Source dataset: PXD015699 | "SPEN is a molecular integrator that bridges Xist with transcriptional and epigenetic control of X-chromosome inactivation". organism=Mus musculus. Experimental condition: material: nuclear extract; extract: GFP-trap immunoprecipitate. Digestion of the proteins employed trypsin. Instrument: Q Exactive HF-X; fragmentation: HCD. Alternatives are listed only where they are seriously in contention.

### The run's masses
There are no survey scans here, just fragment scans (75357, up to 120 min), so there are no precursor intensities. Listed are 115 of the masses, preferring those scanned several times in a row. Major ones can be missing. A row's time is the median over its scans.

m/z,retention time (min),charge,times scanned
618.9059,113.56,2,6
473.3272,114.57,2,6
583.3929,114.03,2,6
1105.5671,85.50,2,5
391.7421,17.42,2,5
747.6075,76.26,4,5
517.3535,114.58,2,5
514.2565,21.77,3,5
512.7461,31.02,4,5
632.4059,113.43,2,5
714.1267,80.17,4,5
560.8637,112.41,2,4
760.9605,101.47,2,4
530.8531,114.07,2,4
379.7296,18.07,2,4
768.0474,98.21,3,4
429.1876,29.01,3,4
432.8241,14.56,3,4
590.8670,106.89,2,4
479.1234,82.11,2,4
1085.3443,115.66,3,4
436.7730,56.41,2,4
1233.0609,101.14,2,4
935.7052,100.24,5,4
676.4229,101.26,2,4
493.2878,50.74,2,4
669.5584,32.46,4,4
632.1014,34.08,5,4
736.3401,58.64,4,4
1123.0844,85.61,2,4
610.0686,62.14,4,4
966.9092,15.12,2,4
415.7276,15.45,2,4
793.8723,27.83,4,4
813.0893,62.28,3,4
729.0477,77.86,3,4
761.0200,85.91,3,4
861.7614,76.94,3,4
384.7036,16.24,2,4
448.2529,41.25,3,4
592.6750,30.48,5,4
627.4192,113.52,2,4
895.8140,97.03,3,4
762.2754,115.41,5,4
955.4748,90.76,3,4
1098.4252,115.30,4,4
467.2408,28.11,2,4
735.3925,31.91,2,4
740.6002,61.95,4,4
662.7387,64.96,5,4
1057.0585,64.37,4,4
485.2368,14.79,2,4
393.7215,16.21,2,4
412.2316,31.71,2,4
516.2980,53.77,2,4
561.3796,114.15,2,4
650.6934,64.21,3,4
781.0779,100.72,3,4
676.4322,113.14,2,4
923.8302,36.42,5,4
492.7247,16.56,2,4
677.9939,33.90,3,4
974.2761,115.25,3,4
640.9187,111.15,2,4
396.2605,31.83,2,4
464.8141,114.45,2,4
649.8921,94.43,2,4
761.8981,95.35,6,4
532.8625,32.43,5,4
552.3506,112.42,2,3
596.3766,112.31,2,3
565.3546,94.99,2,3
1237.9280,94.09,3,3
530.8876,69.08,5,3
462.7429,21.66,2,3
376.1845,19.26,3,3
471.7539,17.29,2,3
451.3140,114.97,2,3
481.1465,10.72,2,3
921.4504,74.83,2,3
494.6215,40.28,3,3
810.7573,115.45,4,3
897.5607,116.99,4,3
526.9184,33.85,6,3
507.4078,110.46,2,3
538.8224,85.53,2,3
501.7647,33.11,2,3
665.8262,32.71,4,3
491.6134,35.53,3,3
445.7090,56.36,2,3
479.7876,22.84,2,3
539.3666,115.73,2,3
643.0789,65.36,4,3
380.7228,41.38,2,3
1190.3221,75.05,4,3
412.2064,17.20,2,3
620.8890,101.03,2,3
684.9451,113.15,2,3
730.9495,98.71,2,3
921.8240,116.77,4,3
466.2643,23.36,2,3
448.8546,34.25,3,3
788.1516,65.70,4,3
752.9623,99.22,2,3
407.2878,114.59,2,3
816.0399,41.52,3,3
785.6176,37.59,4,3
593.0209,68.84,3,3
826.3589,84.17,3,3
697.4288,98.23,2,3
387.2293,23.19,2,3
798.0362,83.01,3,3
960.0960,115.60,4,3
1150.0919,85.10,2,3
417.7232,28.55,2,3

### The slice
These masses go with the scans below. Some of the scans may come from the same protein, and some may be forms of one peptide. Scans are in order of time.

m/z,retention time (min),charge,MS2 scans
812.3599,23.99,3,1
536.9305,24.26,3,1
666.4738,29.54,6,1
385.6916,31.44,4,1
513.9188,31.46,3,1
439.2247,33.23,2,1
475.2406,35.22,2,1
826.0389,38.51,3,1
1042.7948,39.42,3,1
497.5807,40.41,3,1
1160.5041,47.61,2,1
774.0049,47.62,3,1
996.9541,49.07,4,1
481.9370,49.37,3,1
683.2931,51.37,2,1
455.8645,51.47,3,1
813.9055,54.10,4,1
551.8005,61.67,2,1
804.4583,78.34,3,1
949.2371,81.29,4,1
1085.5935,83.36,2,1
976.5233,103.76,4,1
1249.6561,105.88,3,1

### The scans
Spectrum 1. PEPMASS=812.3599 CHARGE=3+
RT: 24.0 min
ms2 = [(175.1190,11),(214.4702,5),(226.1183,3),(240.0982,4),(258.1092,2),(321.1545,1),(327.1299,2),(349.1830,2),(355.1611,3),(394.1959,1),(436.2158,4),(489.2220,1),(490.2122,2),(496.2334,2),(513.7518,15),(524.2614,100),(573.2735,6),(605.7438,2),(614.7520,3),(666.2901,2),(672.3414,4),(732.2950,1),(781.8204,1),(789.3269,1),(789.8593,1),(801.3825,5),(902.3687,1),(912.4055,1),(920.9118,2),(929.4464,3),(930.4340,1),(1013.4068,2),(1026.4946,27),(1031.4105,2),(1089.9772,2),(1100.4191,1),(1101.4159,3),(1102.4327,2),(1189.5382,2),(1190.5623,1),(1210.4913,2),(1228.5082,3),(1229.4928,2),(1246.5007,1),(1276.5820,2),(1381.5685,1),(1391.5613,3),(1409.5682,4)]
Match: EQSSYHGNQQSYPQEVHSSSR
Certainty: very strong
Peak labels: 175.1190 = y1, 349.1830 = y3, 436.2158 = y4, 573.2735 = y5, 672.3414 = y6, 801.3825 = y7, 929.4464 = y8, 1026.4946 = y9, 513.7518 = y9++, 1276.5820 = y11, 920.9118 = y16++, 258.1092 = b2, 732.2950 = b6, 789.3269 = b7, 1031.4105 = b9, 1246.5007 = b11, 1409.5682 = b12, 912.4055 = y8-NH3, 240.0982 = b2-H2O, 327.1299 = b3-H2O, 1013.4068 = b9-H2O, 1228.5082 = b11-H2O, 1229.4928 = b11-NH3, 614.7520 = b11-H2O++, 1391.5613 = b12-H2O, 1381.5685 = a12, 226.1183 = PQ internal, 355.1611 = PQE internal

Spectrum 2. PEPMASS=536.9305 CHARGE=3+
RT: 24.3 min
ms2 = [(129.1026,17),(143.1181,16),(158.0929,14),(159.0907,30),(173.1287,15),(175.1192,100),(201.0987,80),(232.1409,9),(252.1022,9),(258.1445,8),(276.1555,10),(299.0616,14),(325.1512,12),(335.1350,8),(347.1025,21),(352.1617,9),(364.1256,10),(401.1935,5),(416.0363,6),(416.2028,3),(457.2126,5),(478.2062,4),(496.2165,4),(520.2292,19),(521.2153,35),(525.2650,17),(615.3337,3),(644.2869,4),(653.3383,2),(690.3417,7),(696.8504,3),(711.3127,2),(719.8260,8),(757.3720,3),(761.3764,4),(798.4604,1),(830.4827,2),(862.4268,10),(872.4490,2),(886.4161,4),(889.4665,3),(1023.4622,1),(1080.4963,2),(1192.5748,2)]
Match: DTSLSSEGNTKVNEK
Certainty: strong
Peak labels: 276.1555 = y2, 889.4665 = y8, 1192.5748 = y11, 653.3383 = y12++, 696.8504 = y13++, 129.1026 = y1-H2O, 258.1445 = y2-H2O, 872.4490 = y8-NH3

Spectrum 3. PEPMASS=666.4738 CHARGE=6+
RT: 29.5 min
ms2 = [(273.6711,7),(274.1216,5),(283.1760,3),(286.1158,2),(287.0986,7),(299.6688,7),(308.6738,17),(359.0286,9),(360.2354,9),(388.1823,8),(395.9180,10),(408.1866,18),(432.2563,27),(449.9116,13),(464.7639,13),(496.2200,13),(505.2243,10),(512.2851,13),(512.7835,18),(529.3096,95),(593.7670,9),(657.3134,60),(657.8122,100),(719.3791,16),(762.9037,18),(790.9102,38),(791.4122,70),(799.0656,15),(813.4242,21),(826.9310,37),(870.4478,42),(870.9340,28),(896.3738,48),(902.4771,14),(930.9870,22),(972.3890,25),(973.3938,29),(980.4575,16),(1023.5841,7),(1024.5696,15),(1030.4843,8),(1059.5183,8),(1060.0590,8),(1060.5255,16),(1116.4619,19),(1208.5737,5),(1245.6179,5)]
Match: NGDNNSSNHNGEGNGPSSHSAVGPSFTGRTEPSKSPGSLR
Certainty: weak
Peak labels: 432.2563 = y4, 529.3096 = y5, 308.6738 = y6++, 464.7639 = y9++, 902.4771 = y17++, 930.9870 = y18++, 287.0986 = b3, 512.2851 = y5-NH3, 299.6688 = y6-H2O++

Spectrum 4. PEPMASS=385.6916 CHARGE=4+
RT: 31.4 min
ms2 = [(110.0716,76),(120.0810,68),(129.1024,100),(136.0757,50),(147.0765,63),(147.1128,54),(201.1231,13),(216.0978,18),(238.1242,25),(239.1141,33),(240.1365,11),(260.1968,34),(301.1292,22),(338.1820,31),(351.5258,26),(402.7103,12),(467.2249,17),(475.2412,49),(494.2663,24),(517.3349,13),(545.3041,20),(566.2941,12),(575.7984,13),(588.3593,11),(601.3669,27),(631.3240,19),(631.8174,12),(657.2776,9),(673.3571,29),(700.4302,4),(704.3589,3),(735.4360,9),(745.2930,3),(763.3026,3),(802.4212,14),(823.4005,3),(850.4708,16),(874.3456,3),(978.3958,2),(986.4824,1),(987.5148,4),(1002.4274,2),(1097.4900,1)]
Match: SSSQYHDFAEKLK
Certainty: very strong
Peak labels: 147.1128 = y1, 260.1968 = y2, 517.3349 = y4, 735.4360 = y6, 850.4708 = y7, 494.2663 = y8++, 575.7984 = y9++, 129.1024 = y1-H2O, 147.0765 = a2, 216.0978 = SQ internal, 301.1292 = YH internal, 110.0716 = immonium H, 120.0810 = immonium F, 136.0757 = immonium Y
Probably mixed in: THIDVIHYR [z=3] - 239.1141 = b2, 338.1820 = y2, 467.2249 = b4, 475.2412 = y3, 566.2941 = b5, 802.4212 = y6

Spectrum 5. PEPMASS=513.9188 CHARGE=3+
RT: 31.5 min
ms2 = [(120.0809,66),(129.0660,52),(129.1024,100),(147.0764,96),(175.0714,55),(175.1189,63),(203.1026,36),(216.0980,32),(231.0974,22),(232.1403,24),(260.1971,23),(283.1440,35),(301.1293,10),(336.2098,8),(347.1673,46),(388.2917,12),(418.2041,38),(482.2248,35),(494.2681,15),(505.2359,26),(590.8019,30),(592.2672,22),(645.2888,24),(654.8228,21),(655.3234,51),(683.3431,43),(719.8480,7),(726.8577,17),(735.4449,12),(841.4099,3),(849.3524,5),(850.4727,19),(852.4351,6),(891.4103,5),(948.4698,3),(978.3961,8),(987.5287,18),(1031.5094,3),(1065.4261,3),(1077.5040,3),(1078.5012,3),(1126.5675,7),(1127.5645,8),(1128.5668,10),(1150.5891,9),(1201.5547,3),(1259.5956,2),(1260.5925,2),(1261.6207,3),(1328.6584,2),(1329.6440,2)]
The same neutral mass as scan 4, in a different charge state and at about the same time. Shared peaks include scan 4's y2, y6, y7 and y8++.
Match: SSSQYHDFAEKLK
Certainty: very strong
Peak labels: 260.1971 = y2, 388.2917 = y3, 735.4449 = y6, 850.4727 = y7, 987.5287 = y8, 494.2681 = y8++, 1150.5891 = y9, 683.3431 = y11++, 726.8577 = y12++, 175.0714 = b2, 129.1024 = y1-H2O, 1261.6207 = y10-NH3, 147.0764 = a2, 120.0809 = immonium F

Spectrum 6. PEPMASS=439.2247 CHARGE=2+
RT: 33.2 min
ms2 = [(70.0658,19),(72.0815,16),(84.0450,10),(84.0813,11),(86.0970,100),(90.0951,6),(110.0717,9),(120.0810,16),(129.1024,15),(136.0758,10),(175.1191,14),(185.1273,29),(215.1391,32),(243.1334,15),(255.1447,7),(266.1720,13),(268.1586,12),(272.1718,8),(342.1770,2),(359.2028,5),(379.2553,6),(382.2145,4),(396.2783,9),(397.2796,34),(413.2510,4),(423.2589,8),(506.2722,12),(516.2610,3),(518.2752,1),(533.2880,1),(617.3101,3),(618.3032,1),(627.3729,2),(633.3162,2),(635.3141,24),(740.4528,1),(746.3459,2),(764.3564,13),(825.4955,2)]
Match: IEEFSPR
Certainty: very strong
Peak labels: 175.1191 = y1, 272.1718 = y2, 359.2028 = y3, 506.2722 = y4, 635.3141 = y5, 764.3564 = y6, 243.1334 = b2, 255.1447 = y2-NH3, 342.1770 = y3-NH3, 746.3459 = y6-H2O, 215.1391 = a2, 70.0658 = immonium P, 84.0450 = immonium E-H2O, 86.0970 = immonium L/I, 120.0810 = immonium F

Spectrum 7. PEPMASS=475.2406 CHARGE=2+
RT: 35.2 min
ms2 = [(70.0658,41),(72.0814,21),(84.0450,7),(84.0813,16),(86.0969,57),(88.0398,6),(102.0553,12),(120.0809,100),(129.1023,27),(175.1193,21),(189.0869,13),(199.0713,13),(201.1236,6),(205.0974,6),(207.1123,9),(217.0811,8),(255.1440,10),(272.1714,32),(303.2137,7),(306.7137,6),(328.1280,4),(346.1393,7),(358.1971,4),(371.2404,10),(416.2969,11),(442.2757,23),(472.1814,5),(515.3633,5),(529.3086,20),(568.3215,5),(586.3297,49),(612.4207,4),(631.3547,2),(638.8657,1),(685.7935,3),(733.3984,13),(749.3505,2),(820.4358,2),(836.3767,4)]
Match: ESFGSAVPR
Certainty: very strong
Peak labels: 175.1193 = y1, 272.1714 = y2, 371.2404 = y3, 442.2757 = y4, 529.3086 = y5, 586.3297 = y6, 733.3984 = y7, 820.4358 = y8, 217.0811 = b2, 255.1440 = y2-NH3, 568.3215 = y6-H2O, 358.1971 = y7-H2O++, 199.0713 = b2-H2O, 346.1393 = b3-H2O, 102.0553 = a1, 189.0869 = a2, 205.0974 = FG internal, 70.0658 = immonium P, 72.0814 = immonium V, 84.0450 = immonium E-H2O, 120.0809 = immonium F

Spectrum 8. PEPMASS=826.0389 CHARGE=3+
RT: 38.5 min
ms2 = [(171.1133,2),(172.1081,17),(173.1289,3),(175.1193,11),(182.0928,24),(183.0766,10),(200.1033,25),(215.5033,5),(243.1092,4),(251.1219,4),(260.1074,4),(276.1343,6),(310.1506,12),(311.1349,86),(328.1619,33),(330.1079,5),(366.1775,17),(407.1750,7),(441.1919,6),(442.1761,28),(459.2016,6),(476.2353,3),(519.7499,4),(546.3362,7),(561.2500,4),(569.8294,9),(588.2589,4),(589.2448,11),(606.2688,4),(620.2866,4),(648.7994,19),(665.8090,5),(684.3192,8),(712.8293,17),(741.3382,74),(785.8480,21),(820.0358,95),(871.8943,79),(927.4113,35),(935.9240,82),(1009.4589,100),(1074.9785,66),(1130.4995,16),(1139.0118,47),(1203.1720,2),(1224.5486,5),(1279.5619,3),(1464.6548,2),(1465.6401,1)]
Match: QAQMFQNFGGAGGGSSGTGSSSSGRR
Certainty: very strong
Peak labels: 175.1193 = y1, 476.2353 = y10++, 519.7499 = y11++, 620.2866 = y14++, 648.7994 = y15++, 684.3192 = y16++, 712.8293 = y17++, 741.3382 = y18++, 871.8943 = y20++, 935.9240 = y21++, 1009.4589 = y22++, 1074.9785 = y23++, 1139.0118 = y24++, 200.1033 = b2, 328.1619 = b3, 459.2016 = b4, 606.2688 = b5, 1279.5619 = y15-NH3, 1464.6548 = y18-NH3, 927.4113 = y21-NH3++, 1130.4995 = y24-NH3++, 182.0928 = b2-H2O, 183.0766 = b2-NH3, 310.1506 = b3-H2O, 311.1349 = b3-NH3, 441.1919 = b4-H2O, 442.1761 = b4-NH3, 588.2589 = b5-H2O, 589.2448 = b5-NH3, 172.1081 = a2, 820.0358 = p-H2O+++, 243.1092 = QN internal, 260.1074 = QM internal, 276.1343 = FQ internal, 407.1750 = QMF internal

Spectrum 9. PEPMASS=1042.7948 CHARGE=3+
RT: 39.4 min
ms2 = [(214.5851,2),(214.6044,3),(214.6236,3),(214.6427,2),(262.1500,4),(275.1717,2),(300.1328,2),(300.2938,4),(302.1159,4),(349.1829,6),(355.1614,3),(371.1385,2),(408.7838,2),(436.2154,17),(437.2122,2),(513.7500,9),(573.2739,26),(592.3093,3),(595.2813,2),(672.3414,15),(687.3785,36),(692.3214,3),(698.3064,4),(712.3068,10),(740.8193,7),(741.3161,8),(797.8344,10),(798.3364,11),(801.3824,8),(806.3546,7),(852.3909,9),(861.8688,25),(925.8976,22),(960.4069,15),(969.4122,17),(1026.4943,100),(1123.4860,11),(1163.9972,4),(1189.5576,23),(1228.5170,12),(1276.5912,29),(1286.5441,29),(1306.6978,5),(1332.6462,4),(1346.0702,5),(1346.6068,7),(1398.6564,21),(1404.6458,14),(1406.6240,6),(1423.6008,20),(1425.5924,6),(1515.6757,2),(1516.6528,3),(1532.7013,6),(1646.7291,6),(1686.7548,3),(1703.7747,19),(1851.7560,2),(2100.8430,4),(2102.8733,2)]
Against scan 1, the neutral mass is about 691.30 Da heavier. The peaks in common include that scan's y3, y4, y5, y6, y7, y9, y9++ and y11. Moved by the same mass: scan 1's b6 to 1423.6008 (b11 here).
Match: (ac)-MQSFREQSSYHGNQQSYPQEVHSSSR
Certainty: very strong
Peak labels: 262.1500 = y2, 349.1829 = y3, 436.2154 = y4, 573.2739 = y5, 672.3414 = y6, 801.3824 = y7, 1026.4943 = y9, 513.7500 = y9++, 1189.5576 = y10, 595.2813 = y10++, 1276.5912 = y11, 1404.6458 = y12, 1532.7013 = y13, 1646.7291 = y14, 1703.7747 = y15, 852.3909 = y15++, 302.1159 = b2, 692.3214 = b5, 1123.4860 = b9, 1286.5441 = b10, 1423.6008 = b11, 712.3068 = b11++, 740.8193 = b12++, 797.8344 = b13++, 861.8688 = b14++, 925.8976 = b15++, 969.4122 = b16++, 1346.0702 = b22++, 1515.6757 = y13-NH3, 1686.7548 = y15-NH3, 371.1385 = b3-H2O, 960.4069 = b16-H2O++, 355.1614 = PQE internal, 741.3161 = b12++ 13C, 798.3364 = b13++ 13C

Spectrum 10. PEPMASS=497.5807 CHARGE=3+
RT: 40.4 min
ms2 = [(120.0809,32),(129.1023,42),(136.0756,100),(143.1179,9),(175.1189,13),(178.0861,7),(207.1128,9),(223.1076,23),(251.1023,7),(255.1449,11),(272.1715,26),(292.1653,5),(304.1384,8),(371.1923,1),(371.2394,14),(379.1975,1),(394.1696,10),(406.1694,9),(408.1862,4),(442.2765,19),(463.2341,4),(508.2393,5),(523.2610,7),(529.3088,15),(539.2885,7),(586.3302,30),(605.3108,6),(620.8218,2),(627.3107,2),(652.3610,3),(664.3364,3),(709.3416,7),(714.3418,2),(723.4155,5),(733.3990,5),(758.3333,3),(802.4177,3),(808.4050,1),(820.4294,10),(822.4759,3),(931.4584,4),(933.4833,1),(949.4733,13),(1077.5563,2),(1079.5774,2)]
Compared with scan 7, this peptide measures about 541.25 Da heavier. Recurring here: that scan's y1, y2, y3, y4, y5, y6, y7 and y8. Shifted by that mass: scan 7's b2 to 758.3333 (b6 here).
Match: YSYKESFGSAVPR
Certainty: very strong
Peak labels: 175.1189 = y1, 272.1715 = y2, 371.2394 = y3, 442.2765 = y4, 529.3088 = y5, 586.3302 = y6, 733.3990 = y7, 820.4294 = y8, 949.4733 = y9, 539.2885 = y10++, 620.8218 = y11++, 664.3364 = y12++, 251.1023 = b2, 758.3333 = b6, 255.1449 = y2-NH3, 802.4177 = y8-H2O, 931.4584 = y9-H2O, 223.1076 = a2, 292.1653 = YK internal, 379.1975 = SYK internal, 508.2393 = SYKE internal, 120.0809 = immonium F, 136.0756 = immonium Y

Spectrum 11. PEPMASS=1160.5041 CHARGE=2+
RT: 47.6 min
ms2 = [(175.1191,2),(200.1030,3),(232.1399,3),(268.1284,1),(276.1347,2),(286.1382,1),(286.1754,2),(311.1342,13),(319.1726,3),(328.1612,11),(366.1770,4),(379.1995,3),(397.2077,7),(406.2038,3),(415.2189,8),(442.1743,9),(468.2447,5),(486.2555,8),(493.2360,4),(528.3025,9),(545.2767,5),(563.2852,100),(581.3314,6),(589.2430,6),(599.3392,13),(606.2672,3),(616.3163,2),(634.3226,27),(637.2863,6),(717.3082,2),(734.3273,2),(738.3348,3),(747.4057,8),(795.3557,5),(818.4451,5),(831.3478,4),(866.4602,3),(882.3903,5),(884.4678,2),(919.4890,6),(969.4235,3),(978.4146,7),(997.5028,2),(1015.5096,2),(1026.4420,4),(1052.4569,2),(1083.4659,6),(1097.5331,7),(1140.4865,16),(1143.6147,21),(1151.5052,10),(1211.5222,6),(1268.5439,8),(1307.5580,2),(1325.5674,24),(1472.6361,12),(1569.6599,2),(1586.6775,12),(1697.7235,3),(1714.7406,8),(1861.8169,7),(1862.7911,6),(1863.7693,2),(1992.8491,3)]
Compared with scan 8, the neutral mass is about 156.10 Da lighter. The peaks in common include scan 8's b2, b3, b5 and y1.
Match: QAQMFQNFGGAGGGSSGTGSSSSGR
Certainty: very strong
Peak labels: 175.1191 = y1, 232.1399 = y2, 319.1726 = y3, 406.2038 = y4, 493.2360 = y5, 637.2863 = y7, 738.3348 = y8, 795.3557 = y9, 882.3903 = y10, 969.4235 = y11, 1026.4420 = y12, 1083.4659 = y13, 1140.4865 = y14, 1211.5222 = y15, 1268.5439 = y16, 1325.5674 = y17, 1472.6361 = y18, 1586.6775 = y19, 1714.7406 = y20, 1861.8169 = y21, 1992.8491 = y22, 200.1030 = b2, 328.1612 = b3, 606.2672 = b5, 734.3273 = b6, 1052.4569 = b9, 1307.5580 = y17-H2O, 1569.6599 = y19-NH3, 1697.7235 = y20-NH3, 311.1342 = b3-NH3, 442.1743 = b4-NH3, 589.2430 = b5-NH3, 717.3082 = b6-NH3, 831.3478 = b7-NH3, 978.4146 = b8-NH3, 1151.5052 = p-H2O++, 276.1347 = FQ internal

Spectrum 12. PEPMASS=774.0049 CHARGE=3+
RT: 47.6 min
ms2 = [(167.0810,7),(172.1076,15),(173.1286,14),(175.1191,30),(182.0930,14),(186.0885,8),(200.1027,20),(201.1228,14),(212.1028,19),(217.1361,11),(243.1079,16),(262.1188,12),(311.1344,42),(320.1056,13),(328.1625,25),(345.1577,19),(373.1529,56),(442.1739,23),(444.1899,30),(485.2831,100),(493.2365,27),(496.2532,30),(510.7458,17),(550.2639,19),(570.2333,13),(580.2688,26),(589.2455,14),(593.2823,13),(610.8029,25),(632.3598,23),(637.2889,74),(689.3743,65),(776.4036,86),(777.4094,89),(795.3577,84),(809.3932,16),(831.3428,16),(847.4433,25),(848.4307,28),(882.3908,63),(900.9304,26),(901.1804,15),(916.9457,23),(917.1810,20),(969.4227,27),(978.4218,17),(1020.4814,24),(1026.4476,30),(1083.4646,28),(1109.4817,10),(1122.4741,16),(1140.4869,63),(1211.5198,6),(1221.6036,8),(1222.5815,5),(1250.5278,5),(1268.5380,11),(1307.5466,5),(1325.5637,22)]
Same neutral mass as scan 11, in a different charge state and at about the same time. Recurring here: that scan's y10, y11, y12, y13, y14, y15, y16 and y17.
Match: QAQMFQNFGGAGGGSSGTGSSSSGR
Certainty: very strong
Peak labels: 175.1191 = y1, 493.2365 = y5, 580.2688 = y6, 637.2889 = y7, 795.3577 = y9, 882.3908 = y10, 969.4227 = y11, 1026.4476 = y12, 1083.4646 = y13, 1140.4869 = y14, 1211.5198 = y15, 1268.5380 = y16, 1325.5637 = y17, 200.1027 = b2, 328.1625 = b3, 1109.4817 = b10, 1122.4741 = y14-H2O, 1250.5278 = y16-H2O, 1307.5466 = y17-H2O, 182.0930 = b2-H2O, 311.1344 = b3-NH3, 442.1739 = b4-NH3, 589.2455 = b5-NH3, 831.3428 = b7-NH3, 978.4218 = b8-NH3, 172.1076 = a2, 186.0885 = GGA internal, 243.1079 = QN internal, 262.1188 = NF internal

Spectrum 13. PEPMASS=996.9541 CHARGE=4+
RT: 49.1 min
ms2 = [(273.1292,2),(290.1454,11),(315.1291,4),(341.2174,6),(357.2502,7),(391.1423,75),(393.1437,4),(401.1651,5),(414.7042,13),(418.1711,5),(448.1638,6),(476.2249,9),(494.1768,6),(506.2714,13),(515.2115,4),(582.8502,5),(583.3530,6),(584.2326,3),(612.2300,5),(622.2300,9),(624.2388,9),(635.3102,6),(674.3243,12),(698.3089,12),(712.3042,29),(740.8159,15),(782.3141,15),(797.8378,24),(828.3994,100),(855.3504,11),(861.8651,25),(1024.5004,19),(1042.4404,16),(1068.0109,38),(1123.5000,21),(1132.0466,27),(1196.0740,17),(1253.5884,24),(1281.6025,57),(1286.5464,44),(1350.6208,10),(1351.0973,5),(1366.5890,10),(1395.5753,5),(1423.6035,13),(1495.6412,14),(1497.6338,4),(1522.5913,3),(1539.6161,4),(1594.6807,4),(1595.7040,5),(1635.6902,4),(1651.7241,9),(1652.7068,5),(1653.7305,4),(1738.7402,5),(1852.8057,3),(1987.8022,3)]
Relative to scan 9, this peptide measures about 858.42 Da heavier. Shared peaks include that scan's b9, b10, b11, b11++, b12++, b13++ and b14++. Moved by the same mass, divided by the ion's charge: scan 9's y10++ to 1024.5004 (y17++ here), y15++ to 1281.6025 (y22++ here).
Match: (ac)-MQSFREQSSYHGNQQSYPQEVHSSSRIEEFSPR
Certainty: strong
Peak labels: 506.2714 = y4, 635.3102 = y5, 1024.5004 = y17++, 1068.0109 = y18++, 1132.0466 = y19++, 1196.0740 = y20++, 1281.6025 = y22++, 1123.5000 = b9, 1286.5464 = b10, 1423.6035 = b11, 712.3042 = b11++, 740.8159 = b12++, 1594.6807 = b13, 797.8378 = b13++, 861.8651 = b14++, 1042.4404 = b17-NH3++

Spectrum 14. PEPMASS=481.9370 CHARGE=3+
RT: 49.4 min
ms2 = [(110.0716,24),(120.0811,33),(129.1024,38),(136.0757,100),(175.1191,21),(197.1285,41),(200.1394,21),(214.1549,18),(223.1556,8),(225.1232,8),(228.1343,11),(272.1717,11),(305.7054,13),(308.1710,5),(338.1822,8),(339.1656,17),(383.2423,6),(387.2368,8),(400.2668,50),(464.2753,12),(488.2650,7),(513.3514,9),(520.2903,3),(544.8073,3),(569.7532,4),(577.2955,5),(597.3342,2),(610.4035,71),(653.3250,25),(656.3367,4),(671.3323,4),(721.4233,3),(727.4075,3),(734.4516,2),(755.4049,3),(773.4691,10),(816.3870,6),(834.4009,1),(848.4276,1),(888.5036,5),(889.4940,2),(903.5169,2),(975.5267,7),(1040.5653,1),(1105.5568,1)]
Match: QINLSDYPIPRK
Certainty: very strong
Peak labels: 400.2668 = y3, 513.3514 = y4, 610.4035 = y5, 305.7054 = y5++, 773.4691 = y6, 387.2368 = y6++, 888.5036 = y7, 975.5267 = y8, 488.2650 = y8++, 544.8073 = y9++, 671.3323 = b6, 834.4009 = b7, 129.1024 = y1-H2O, 383.2423 = y3-NH3, 225.1232 = b2-NH3, 338.1822 = b3-H2O, 339.1656 = b3-NH3, 653.3250 = b6-H2O, 816.3870 = b7-H2O, 214.1549 = a2, 200.1394 = IN-CO internal, 228.1343 = IN internal, 136.0757 = immonium Y

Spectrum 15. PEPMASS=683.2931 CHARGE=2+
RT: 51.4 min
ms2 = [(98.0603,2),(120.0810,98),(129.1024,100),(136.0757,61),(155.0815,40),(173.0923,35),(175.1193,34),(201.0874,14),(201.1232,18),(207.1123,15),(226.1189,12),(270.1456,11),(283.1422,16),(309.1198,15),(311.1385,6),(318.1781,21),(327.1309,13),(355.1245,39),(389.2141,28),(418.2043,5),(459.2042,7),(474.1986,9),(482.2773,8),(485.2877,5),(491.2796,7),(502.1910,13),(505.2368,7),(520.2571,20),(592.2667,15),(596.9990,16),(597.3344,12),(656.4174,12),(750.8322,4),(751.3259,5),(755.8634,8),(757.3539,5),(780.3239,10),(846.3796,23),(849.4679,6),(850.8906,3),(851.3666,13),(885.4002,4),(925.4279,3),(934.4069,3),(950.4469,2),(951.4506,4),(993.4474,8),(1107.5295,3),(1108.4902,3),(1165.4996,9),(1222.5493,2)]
Match: EAGDFYYMAGNK
Certainty: very strong
Peak labels: 318.1781 = y3, 389.2141 = y4, 520.2571 = y5, 846.3796 = y7, 993.4474 = y8, 1108.4902 = y9, 1165.4996 = y10, 201.0874 = b2, 129.1024 = y1-H2O, 355.1245 = b4-H2O, 502.1910 = b5-H2O, 173.0923 = a2, 283.1422 = FY-CO internal, 311.1385 = FY internal, 120.0810 = immonium F, 136.0757 = immonium Y

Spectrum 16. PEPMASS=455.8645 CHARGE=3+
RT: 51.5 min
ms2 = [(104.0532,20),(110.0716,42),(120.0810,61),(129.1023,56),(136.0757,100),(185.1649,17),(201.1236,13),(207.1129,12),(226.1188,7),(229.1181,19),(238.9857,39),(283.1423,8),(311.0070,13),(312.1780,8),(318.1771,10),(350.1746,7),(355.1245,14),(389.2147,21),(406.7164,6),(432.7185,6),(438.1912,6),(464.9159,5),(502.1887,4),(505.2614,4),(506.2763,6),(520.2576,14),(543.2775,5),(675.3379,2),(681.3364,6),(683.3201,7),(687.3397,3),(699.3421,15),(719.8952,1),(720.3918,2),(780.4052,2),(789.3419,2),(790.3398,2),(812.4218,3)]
Same neutral mass as scan 15, at another charge and at about the same time. Recurring here: scan 15's y3, y4 and y5.
Match: EAGDFYYMAGNK
Certainty: strong
Peak labels: 318.1771 = y3, 389.2147 = y4, 520.2576 = y5, 683.3201 = y6, 129.1023 = y1-H2O, 355.1245 = b4-H2O, 502.1887 = b5-H2O, 104.0532 = immonium M, 120.0810 = immonium F, 136.0757 = immonium Y

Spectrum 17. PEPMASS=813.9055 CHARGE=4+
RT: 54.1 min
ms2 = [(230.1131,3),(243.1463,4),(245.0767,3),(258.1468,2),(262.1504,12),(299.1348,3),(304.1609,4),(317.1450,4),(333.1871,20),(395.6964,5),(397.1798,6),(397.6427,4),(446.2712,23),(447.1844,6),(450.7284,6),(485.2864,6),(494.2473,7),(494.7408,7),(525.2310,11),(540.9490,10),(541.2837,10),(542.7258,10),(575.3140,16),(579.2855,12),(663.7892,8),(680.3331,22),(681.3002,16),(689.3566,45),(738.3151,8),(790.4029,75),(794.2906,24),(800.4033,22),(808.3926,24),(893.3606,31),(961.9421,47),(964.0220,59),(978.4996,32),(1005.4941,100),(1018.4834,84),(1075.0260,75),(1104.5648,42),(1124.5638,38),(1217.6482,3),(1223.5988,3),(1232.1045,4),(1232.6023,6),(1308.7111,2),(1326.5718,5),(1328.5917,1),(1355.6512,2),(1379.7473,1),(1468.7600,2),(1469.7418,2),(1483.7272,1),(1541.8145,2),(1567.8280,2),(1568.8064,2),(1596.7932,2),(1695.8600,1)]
Match: SAQEHQGMASGLEGTARPNILVSQTNELASR
Certainty: very strong
Peak labels: 262.1504 = y2, 333.1871 = y3, 446.2712 = y4, 575.3140 = y5, 689.3566 = y6, 790.4029 = y7, 1005.4941 = y9, 1104.5648 = y10, 1217.6482 = y11, 1541.8145 = y14, 964.0220 = y18++, 1483.7272 = y28++, 681.3002 = b6, 738.3151 = b7, 542.7258 = b11++, 1326.5718 = b13, 663.7892 = b13++, 961.9421 = b19++, 1018.4834 = b20++, 1075.0260 = b21++, 1124.5638 = b22++, 1232.1045 = b24++, 450.7284 = y8-H2O++, 494.2473 = y9-H2O++, 494.7408 = y9-NH3++, 1223.5988 = b24-NH3++, 230.1131 = QT internal, 258.1468 = SGL internal, 299.1348 = SQT-H2O internal, 317.1450 = SQT internal, 1232.6023 = b24++ 13C

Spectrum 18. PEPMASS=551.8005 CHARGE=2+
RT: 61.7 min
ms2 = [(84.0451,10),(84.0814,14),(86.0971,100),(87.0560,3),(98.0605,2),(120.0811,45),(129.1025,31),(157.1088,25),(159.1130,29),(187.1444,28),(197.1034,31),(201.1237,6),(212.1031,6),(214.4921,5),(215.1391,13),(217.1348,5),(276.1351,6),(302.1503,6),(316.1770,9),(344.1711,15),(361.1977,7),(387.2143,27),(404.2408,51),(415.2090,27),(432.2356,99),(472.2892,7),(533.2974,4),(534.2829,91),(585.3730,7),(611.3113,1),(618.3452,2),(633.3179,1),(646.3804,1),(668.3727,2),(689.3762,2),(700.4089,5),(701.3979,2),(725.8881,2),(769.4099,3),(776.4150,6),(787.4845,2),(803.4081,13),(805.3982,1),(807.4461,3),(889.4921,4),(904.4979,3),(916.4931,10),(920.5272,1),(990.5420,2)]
Match: SVICDISPLR
Certainty: very strong
Peak labels: 472.2892 = y4, 585.3730 = y5, 803.4081 = y7, 916.4931 = y8, 157.1088 = y1-H2O, 159.1130 = a2, 86.0971 = immonium L/I

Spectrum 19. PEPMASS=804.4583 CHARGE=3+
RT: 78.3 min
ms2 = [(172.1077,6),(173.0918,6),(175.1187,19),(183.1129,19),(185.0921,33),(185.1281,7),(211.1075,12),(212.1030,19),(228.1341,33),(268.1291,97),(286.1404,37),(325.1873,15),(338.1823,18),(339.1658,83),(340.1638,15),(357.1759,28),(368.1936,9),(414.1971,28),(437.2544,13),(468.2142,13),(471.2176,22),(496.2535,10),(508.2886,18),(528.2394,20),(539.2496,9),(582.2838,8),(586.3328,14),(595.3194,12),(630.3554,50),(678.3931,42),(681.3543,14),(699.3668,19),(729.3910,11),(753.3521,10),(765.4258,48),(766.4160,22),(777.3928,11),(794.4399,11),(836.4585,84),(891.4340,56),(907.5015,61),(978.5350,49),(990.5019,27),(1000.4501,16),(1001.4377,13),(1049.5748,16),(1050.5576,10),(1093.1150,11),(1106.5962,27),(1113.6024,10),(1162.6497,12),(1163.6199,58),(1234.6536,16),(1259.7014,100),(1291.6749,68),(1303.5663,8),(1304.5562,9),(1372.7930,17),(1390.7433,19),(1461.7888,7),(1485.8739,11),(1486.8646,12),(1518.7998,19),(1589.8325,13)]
Match: LNPSLSQSVILPGGLVSMETKLK
Certainty: strong
Peak labels: 836.4585 = y7, 1162.6497 = y11, 1259.7014 = y12, 630.3554 = y12++, 1372.7930 = y13, 1485.8739 = y14, 228.1341 = b2, 325.1873 = b3, 211.1075 = b2-NH3, 212.1030 = PGG internal, 1486.8646 = y14 13C

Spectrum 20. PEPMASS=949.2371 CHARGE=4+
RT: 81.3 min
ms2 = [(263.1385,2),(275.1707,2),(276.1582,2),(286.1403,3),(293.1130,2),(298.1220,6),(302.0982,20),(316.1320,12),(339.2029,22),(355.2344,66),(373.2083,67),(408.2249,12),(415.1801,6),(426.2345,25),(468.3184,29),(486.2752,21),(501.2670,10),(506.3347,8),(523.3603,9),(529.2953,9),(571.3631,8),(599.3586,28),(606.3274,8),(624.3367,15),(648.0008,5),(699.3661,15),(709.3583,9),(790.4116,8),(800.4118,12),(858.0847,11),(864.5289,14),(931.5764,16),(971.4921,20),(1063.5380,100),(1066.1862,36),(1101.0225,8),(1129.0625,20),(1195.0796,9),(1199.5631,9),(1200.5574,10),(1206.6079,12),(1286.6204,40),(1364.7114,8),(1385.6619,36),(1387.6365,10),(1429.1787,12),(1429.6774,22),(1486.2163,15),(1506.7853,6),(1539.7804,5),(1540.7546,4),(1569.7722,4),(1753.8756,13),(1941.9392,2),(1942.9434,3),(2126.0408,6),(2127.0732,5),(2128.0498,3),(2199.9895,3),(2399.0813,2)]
Match: ILQLMPQLSPTPSMMPSPNSHAAGFKGFGLEGVPEK
Certainty: strong
Peak labels: 276.1582 = y2, 373.2083 = y3, 529.2953 = y5, 1364.7114 = y13, 1506.7853 = y15, 971.4921 = y19++, 648.0008 = y19+++, 2126.0408 = y21, 1063.5380 = y21++, 709.3583 = y21+++, 1129.0625 = y22++, 1286.6204 = y25++, 858.0847 = y25+++, 1385.6619 = y27++, 1429.1787 = y28++, 355.2344 = b3, 468.3184 = b4, 599.3586 = b5, 1540.7546 = y30-H2O++, 1206.6079 = b23-H2O++, 571.3631 = a5, 286.1403 = SPT internal, 298.1220 = PSM-H2O internal, 316.1320 = PSM internal, 339.2029 = PQL internal, 426.2345 = PQLS internal, 486.2752 = LQLM internal, 624.3367 = PQLSPT internal, 1429.6774 = y28++ 13C

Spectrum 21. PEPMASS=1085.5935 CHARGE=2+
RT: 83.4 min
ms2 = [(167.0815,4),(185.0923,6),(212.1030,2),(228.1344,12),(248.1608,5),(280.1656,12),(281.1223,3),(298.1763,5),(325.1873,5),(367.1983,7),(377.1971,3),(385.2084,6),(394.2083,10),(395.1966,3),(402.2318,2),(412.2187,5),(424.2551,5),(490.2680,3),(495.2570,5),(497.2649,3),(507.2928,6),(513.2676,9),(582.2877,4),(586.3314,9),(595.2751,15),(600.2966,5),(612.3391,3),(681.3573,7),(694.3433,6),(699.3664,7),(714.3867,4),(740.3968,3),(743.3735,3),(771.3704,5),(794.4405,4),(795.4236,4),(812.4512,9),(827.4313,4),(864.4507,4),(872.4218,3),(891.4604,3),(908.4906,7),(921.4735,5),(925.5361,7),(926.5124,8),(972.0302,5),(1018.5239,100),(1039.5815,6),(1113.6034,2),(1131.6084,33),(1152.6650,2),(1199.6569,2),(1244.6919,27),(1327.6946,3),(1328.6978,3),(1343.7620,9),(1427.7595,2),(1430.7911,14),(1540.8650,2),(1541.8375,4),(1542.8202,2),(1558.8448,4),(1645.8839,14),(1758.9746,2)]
Compared with scan 19, this peptide measures about 241.18 Da lighter. Recurring here: that scan's b2 and b3. Shifted by that mass: that scan's y7 to 595.2751 (y5 here), y11 to 921.4735 (y9 here), y12 to 1018.5239 (y10 here), y13 to 1131.6084 (y11 here), y14 to 1244.6919 (y12 here).
Match: LNPSLSQSVILPGGLVSMETK
Certainty: very strong
Peak labels: 248.1608 = y2, 595.2751 = y5, 694.3433 = y6, 864.4507 = y8, 921.4735 = y9, 1018.5239 = y10, 1131.6084 = y11, 1244.6919 = y12, 1343.7620 = y13, 1430.7911 = y14, 1558.8448 = y15, 1645.8839 = y16, 1758.9746 = y17, 972.0302 = y19++, 228.1344 = b2, 325.1873 = b3, 412.2187 = b4, 612.3391 = b6, 740.3968 = b7, 827.4313 = b8, 1039.5815 = b10, 1152.6650 = b11, 1113.6034 = y11-H2O, 1541.8375 = y15-NH3, 394.2083 = b4-H2O, 395.1966 = b4-NH3, 507.2928 = b5-H2O, 908.4906 = b9-H2O, 167.0815 = PS-H2O internal, 185.0923 = PS internal, 212.1030 = NP internal, 280.1656 = PSL-H2O internal, 298.1763 = PSL internal, 385.2084 = PSLS internal, 424.2551 = PGGLV internal, 513.2676 = PSLSQ internal, 600.2966 = PSLSQS internal

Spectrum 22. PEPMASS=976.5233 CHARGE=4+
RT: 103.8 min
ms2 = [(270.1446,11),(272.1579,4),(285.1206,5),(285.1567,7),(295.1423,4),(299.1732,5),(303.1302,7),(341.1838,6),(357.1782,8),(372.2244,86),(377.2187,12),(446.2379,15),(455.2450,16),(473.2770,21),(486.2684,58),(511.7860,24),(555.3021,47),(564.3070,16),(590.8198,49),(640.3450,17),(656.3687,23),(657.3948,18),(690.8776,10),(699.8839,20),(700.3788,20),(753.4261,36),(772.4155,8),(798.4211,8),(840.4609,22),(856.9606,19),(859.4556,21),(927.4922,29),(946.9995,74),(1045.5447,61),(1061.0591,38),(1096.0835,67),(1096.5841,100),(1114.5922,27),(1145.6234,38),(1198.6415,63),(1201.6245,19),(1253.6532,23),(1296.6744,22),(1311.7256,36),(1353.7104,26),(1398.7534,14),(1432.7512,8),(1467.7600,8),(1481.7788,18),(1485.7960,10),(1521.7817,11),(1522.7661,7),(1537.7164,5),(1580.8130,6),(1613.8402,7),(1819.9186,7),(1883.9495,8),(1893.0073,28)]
Match: RLTDPGLSSLSALSSQVANLPNTVQHMLLSDALTPQK
Certainty: very strong
Peak labels: 372.2244 = y3, 473.2770 = y4, 657.3948 = y6, 772.4155 = y7, 859.4556 = y8, 1353.7104 = y12, 1481.7788 = y13, 1893.0073 = y17, 946.9995 = y17++, 1096.0835 = y20++, 1145.6234 = y21++, 1296.6744 = y24++, 486.2684 = b4, 640.3450 = b6, 753.4261 = b7, 377.2187 = b7++, 840.4609 = b8, 927.4922 = b9, 564.3070 = b11++, 1198.6415 = b12, 1311.7256 = b13, 656.3687 = b13++, 1398.7534 = b14, 699.8839 = b14++, 1485.7960 = b15, 1613.8402 = b16, 856.9606 = b17++, 455.2450 = b9-H2O++, 511.7860 = b10-H2O++, 555.3021 = b11-H2O++, 590.8198 = b12-H2O++, 690.8776 = b14-H2O++, 798.4211 = b16-H2O++, 285.1206 = SSQ-H2O internal, 285.1567 = VAN internal, 299.1732 = QVA internal, 303.1302 = SSQ internal, 1096.5841 = y20++ 13C

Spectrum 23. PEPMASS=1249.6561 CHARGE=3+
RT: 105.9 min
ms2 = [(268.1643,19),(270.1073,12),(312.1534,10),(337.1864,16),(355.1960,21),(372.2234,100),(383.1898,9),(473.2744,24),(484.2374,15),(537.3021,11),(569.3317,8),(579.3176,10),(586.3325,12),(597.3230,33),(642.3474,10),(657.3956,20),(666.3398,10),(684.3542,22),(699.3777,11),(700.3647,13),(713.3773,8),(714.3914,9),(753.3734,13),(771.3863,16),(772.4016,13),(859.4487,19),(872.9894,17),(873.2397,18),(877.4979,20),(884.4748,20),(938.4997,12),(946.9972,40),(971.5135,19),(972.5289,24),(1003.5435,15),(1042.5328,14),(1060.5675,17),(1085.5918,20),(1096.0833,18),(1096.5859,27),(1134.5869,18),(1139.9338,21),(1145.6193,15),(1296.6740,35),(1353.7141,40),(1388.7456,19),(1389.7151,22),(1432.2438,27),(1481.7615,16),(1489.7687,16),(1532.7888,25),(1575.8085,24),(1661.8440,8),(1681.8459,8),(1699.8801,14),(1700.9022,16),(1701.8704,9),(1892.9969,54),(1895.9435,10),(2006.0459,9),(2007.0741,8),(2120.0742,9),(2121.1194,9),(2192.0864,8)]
Compared with scan 22, this peptide measures about 156.12 Da lighter. The peaks in common include that scan's y8, y12, y13, y17, y17++, y20++, y21++ and y24++. Moved by the same mass: scan 22's b6 to 484.2374 (b5 here), b7 to 597.3230 (b6 here), b8 to 684.3542 (b7 here), b9 to 771.3863 (b8 here), b12 to 1042.5328 (b11 here).
Match: LTDPGLSSLSALSSQVANLPNTVQHMLLSDALTPQK
Certainty: very strong
Peak labels: 372.2234 = y3, 473.2744 = y4, 657.3956 = y6, 859.4487 = y8, 972.5289 = y9, 1353.7141 = y12, 1481.7615 = y13, 1892.9969 = y17, 946.9972 = y17++, 2006.0459 = y18, 1003.5435 = y18++, 1060.5675 = y19++, 1096.0833 = y20++, 1145.6193 = y21++, 1296.6740 = y24++, 1388.7456 = y26++, 1432.2438 = y27++, 1575.8085 = y30++, 1139.9338 = y33+++, 484.2374 = b5, 597.3230 = b6, 684.3542 = b7, 771.3863 = b8, 884.4748 = b9, 971.5135 = b10, 1042.5328 = b11, 355.1960 = y3-NH3, 569.3317 = y5-NH3, 938.4997 = y17-NH3++, 1700.9022 = y33-NH3++, 312.1534 = b3-H2O, 579.3176 = b6-H2O, 666.3398 = b7-H2O, 753.3734 = b8-H2O, 268.1643 = PGL internal, 270.1073 = DPG internal, 383.1898 = DPGL internal, 1096.5859 = y20++ 13C

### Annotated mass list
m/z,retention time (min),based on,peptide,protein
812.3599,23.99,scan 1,EQSSYHGNQQSYPQEVHSSSR,Tcf20
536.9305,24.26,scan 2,DTSLSSEGNTKVNEK,Tcf20
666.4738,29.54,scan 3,NGDNNSSNHNGEGNGPSSHSAVGPSFTGRTEPSKSPGSLR (uncertain),"Tcf20, if the peptide is right"
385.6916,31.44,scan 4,SSSQYHDFAEKLK,Tcf20
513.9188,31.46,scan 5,SSSQYHDFAEKLK,Tcf20
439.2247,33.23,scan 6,IEEFSPR,Tcf20 (or a close relative)
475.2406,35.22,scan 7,ESFGSAVPR,Tcf20
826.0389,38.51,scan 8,QAQMFQNFGGAGGGSSGTGSSSSGRR,Tcf20
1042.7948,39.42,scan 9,(ac)-MQSFREQSSYHGNQQSYPQEVHSSSR,Tcf20
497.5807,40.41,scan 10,YSYKESFGSAVPR,Tcf20
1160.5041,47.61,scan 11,QAQMFQNFGGAGGGSSGTGSSSSGR,Tcf20
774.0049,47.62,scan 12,QAQMFQNFGGAGGGSSGTGSSSSGR,Tcf20
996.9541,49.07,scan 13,(ac)-MQSFREQSSYHGNQQSYPQEVHSSSRIEEFSPR,Tcf20
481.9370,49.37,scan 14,QINLSDYPIPRK,Tcf20
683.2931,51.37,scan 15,EAGDFYYMAGNK,Tcf20
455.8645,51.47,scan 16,EAGDFYYMAGNK,Tcf20
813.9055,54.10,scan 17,SAQEHQGMASGLEGTARPNILVSQTNELASR,Tcf20
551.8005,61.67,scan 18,SVICDISPLR,Tcf20
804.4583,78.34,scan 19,LNPSLSQSVILPGGLVSMETKLK,Tcf20
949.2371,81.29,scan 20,ILQLMPQLSPTPSMMPSPNSHAAGFKGFGLEGVPEK,Tcf20
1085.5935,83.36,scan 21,LNPSLSQSVILPGGLVSMETK,Tcf20
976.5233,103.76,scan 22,RLTDPGLSSLSALSSQVANLPNTVQHMLLSDALTPQK,Tcf20
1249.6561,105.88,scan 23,LTDPGLSSLSALSSQVANLPNTVQHMLLSDALTPQK,Tcf20

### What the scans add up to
- Scans 1, 2, 4, 5, 6, 7, 8, 9, 10, 11, 12, 13, 14, 15, 16, 17, 18, 19, 20, 21, 22 and 23: 19 peptides of Transcription factor 20 (Tcf20, Q9EPQ8). These scans cover residues 1-59, 84-95, 439-511, 617-631, 736-748, 800-830, 862-873, 894-903, 929-951 and 1033-1045 of its 1987 residues. 1 of the peptides could also come from a close relative. Scan 3 may belong here too.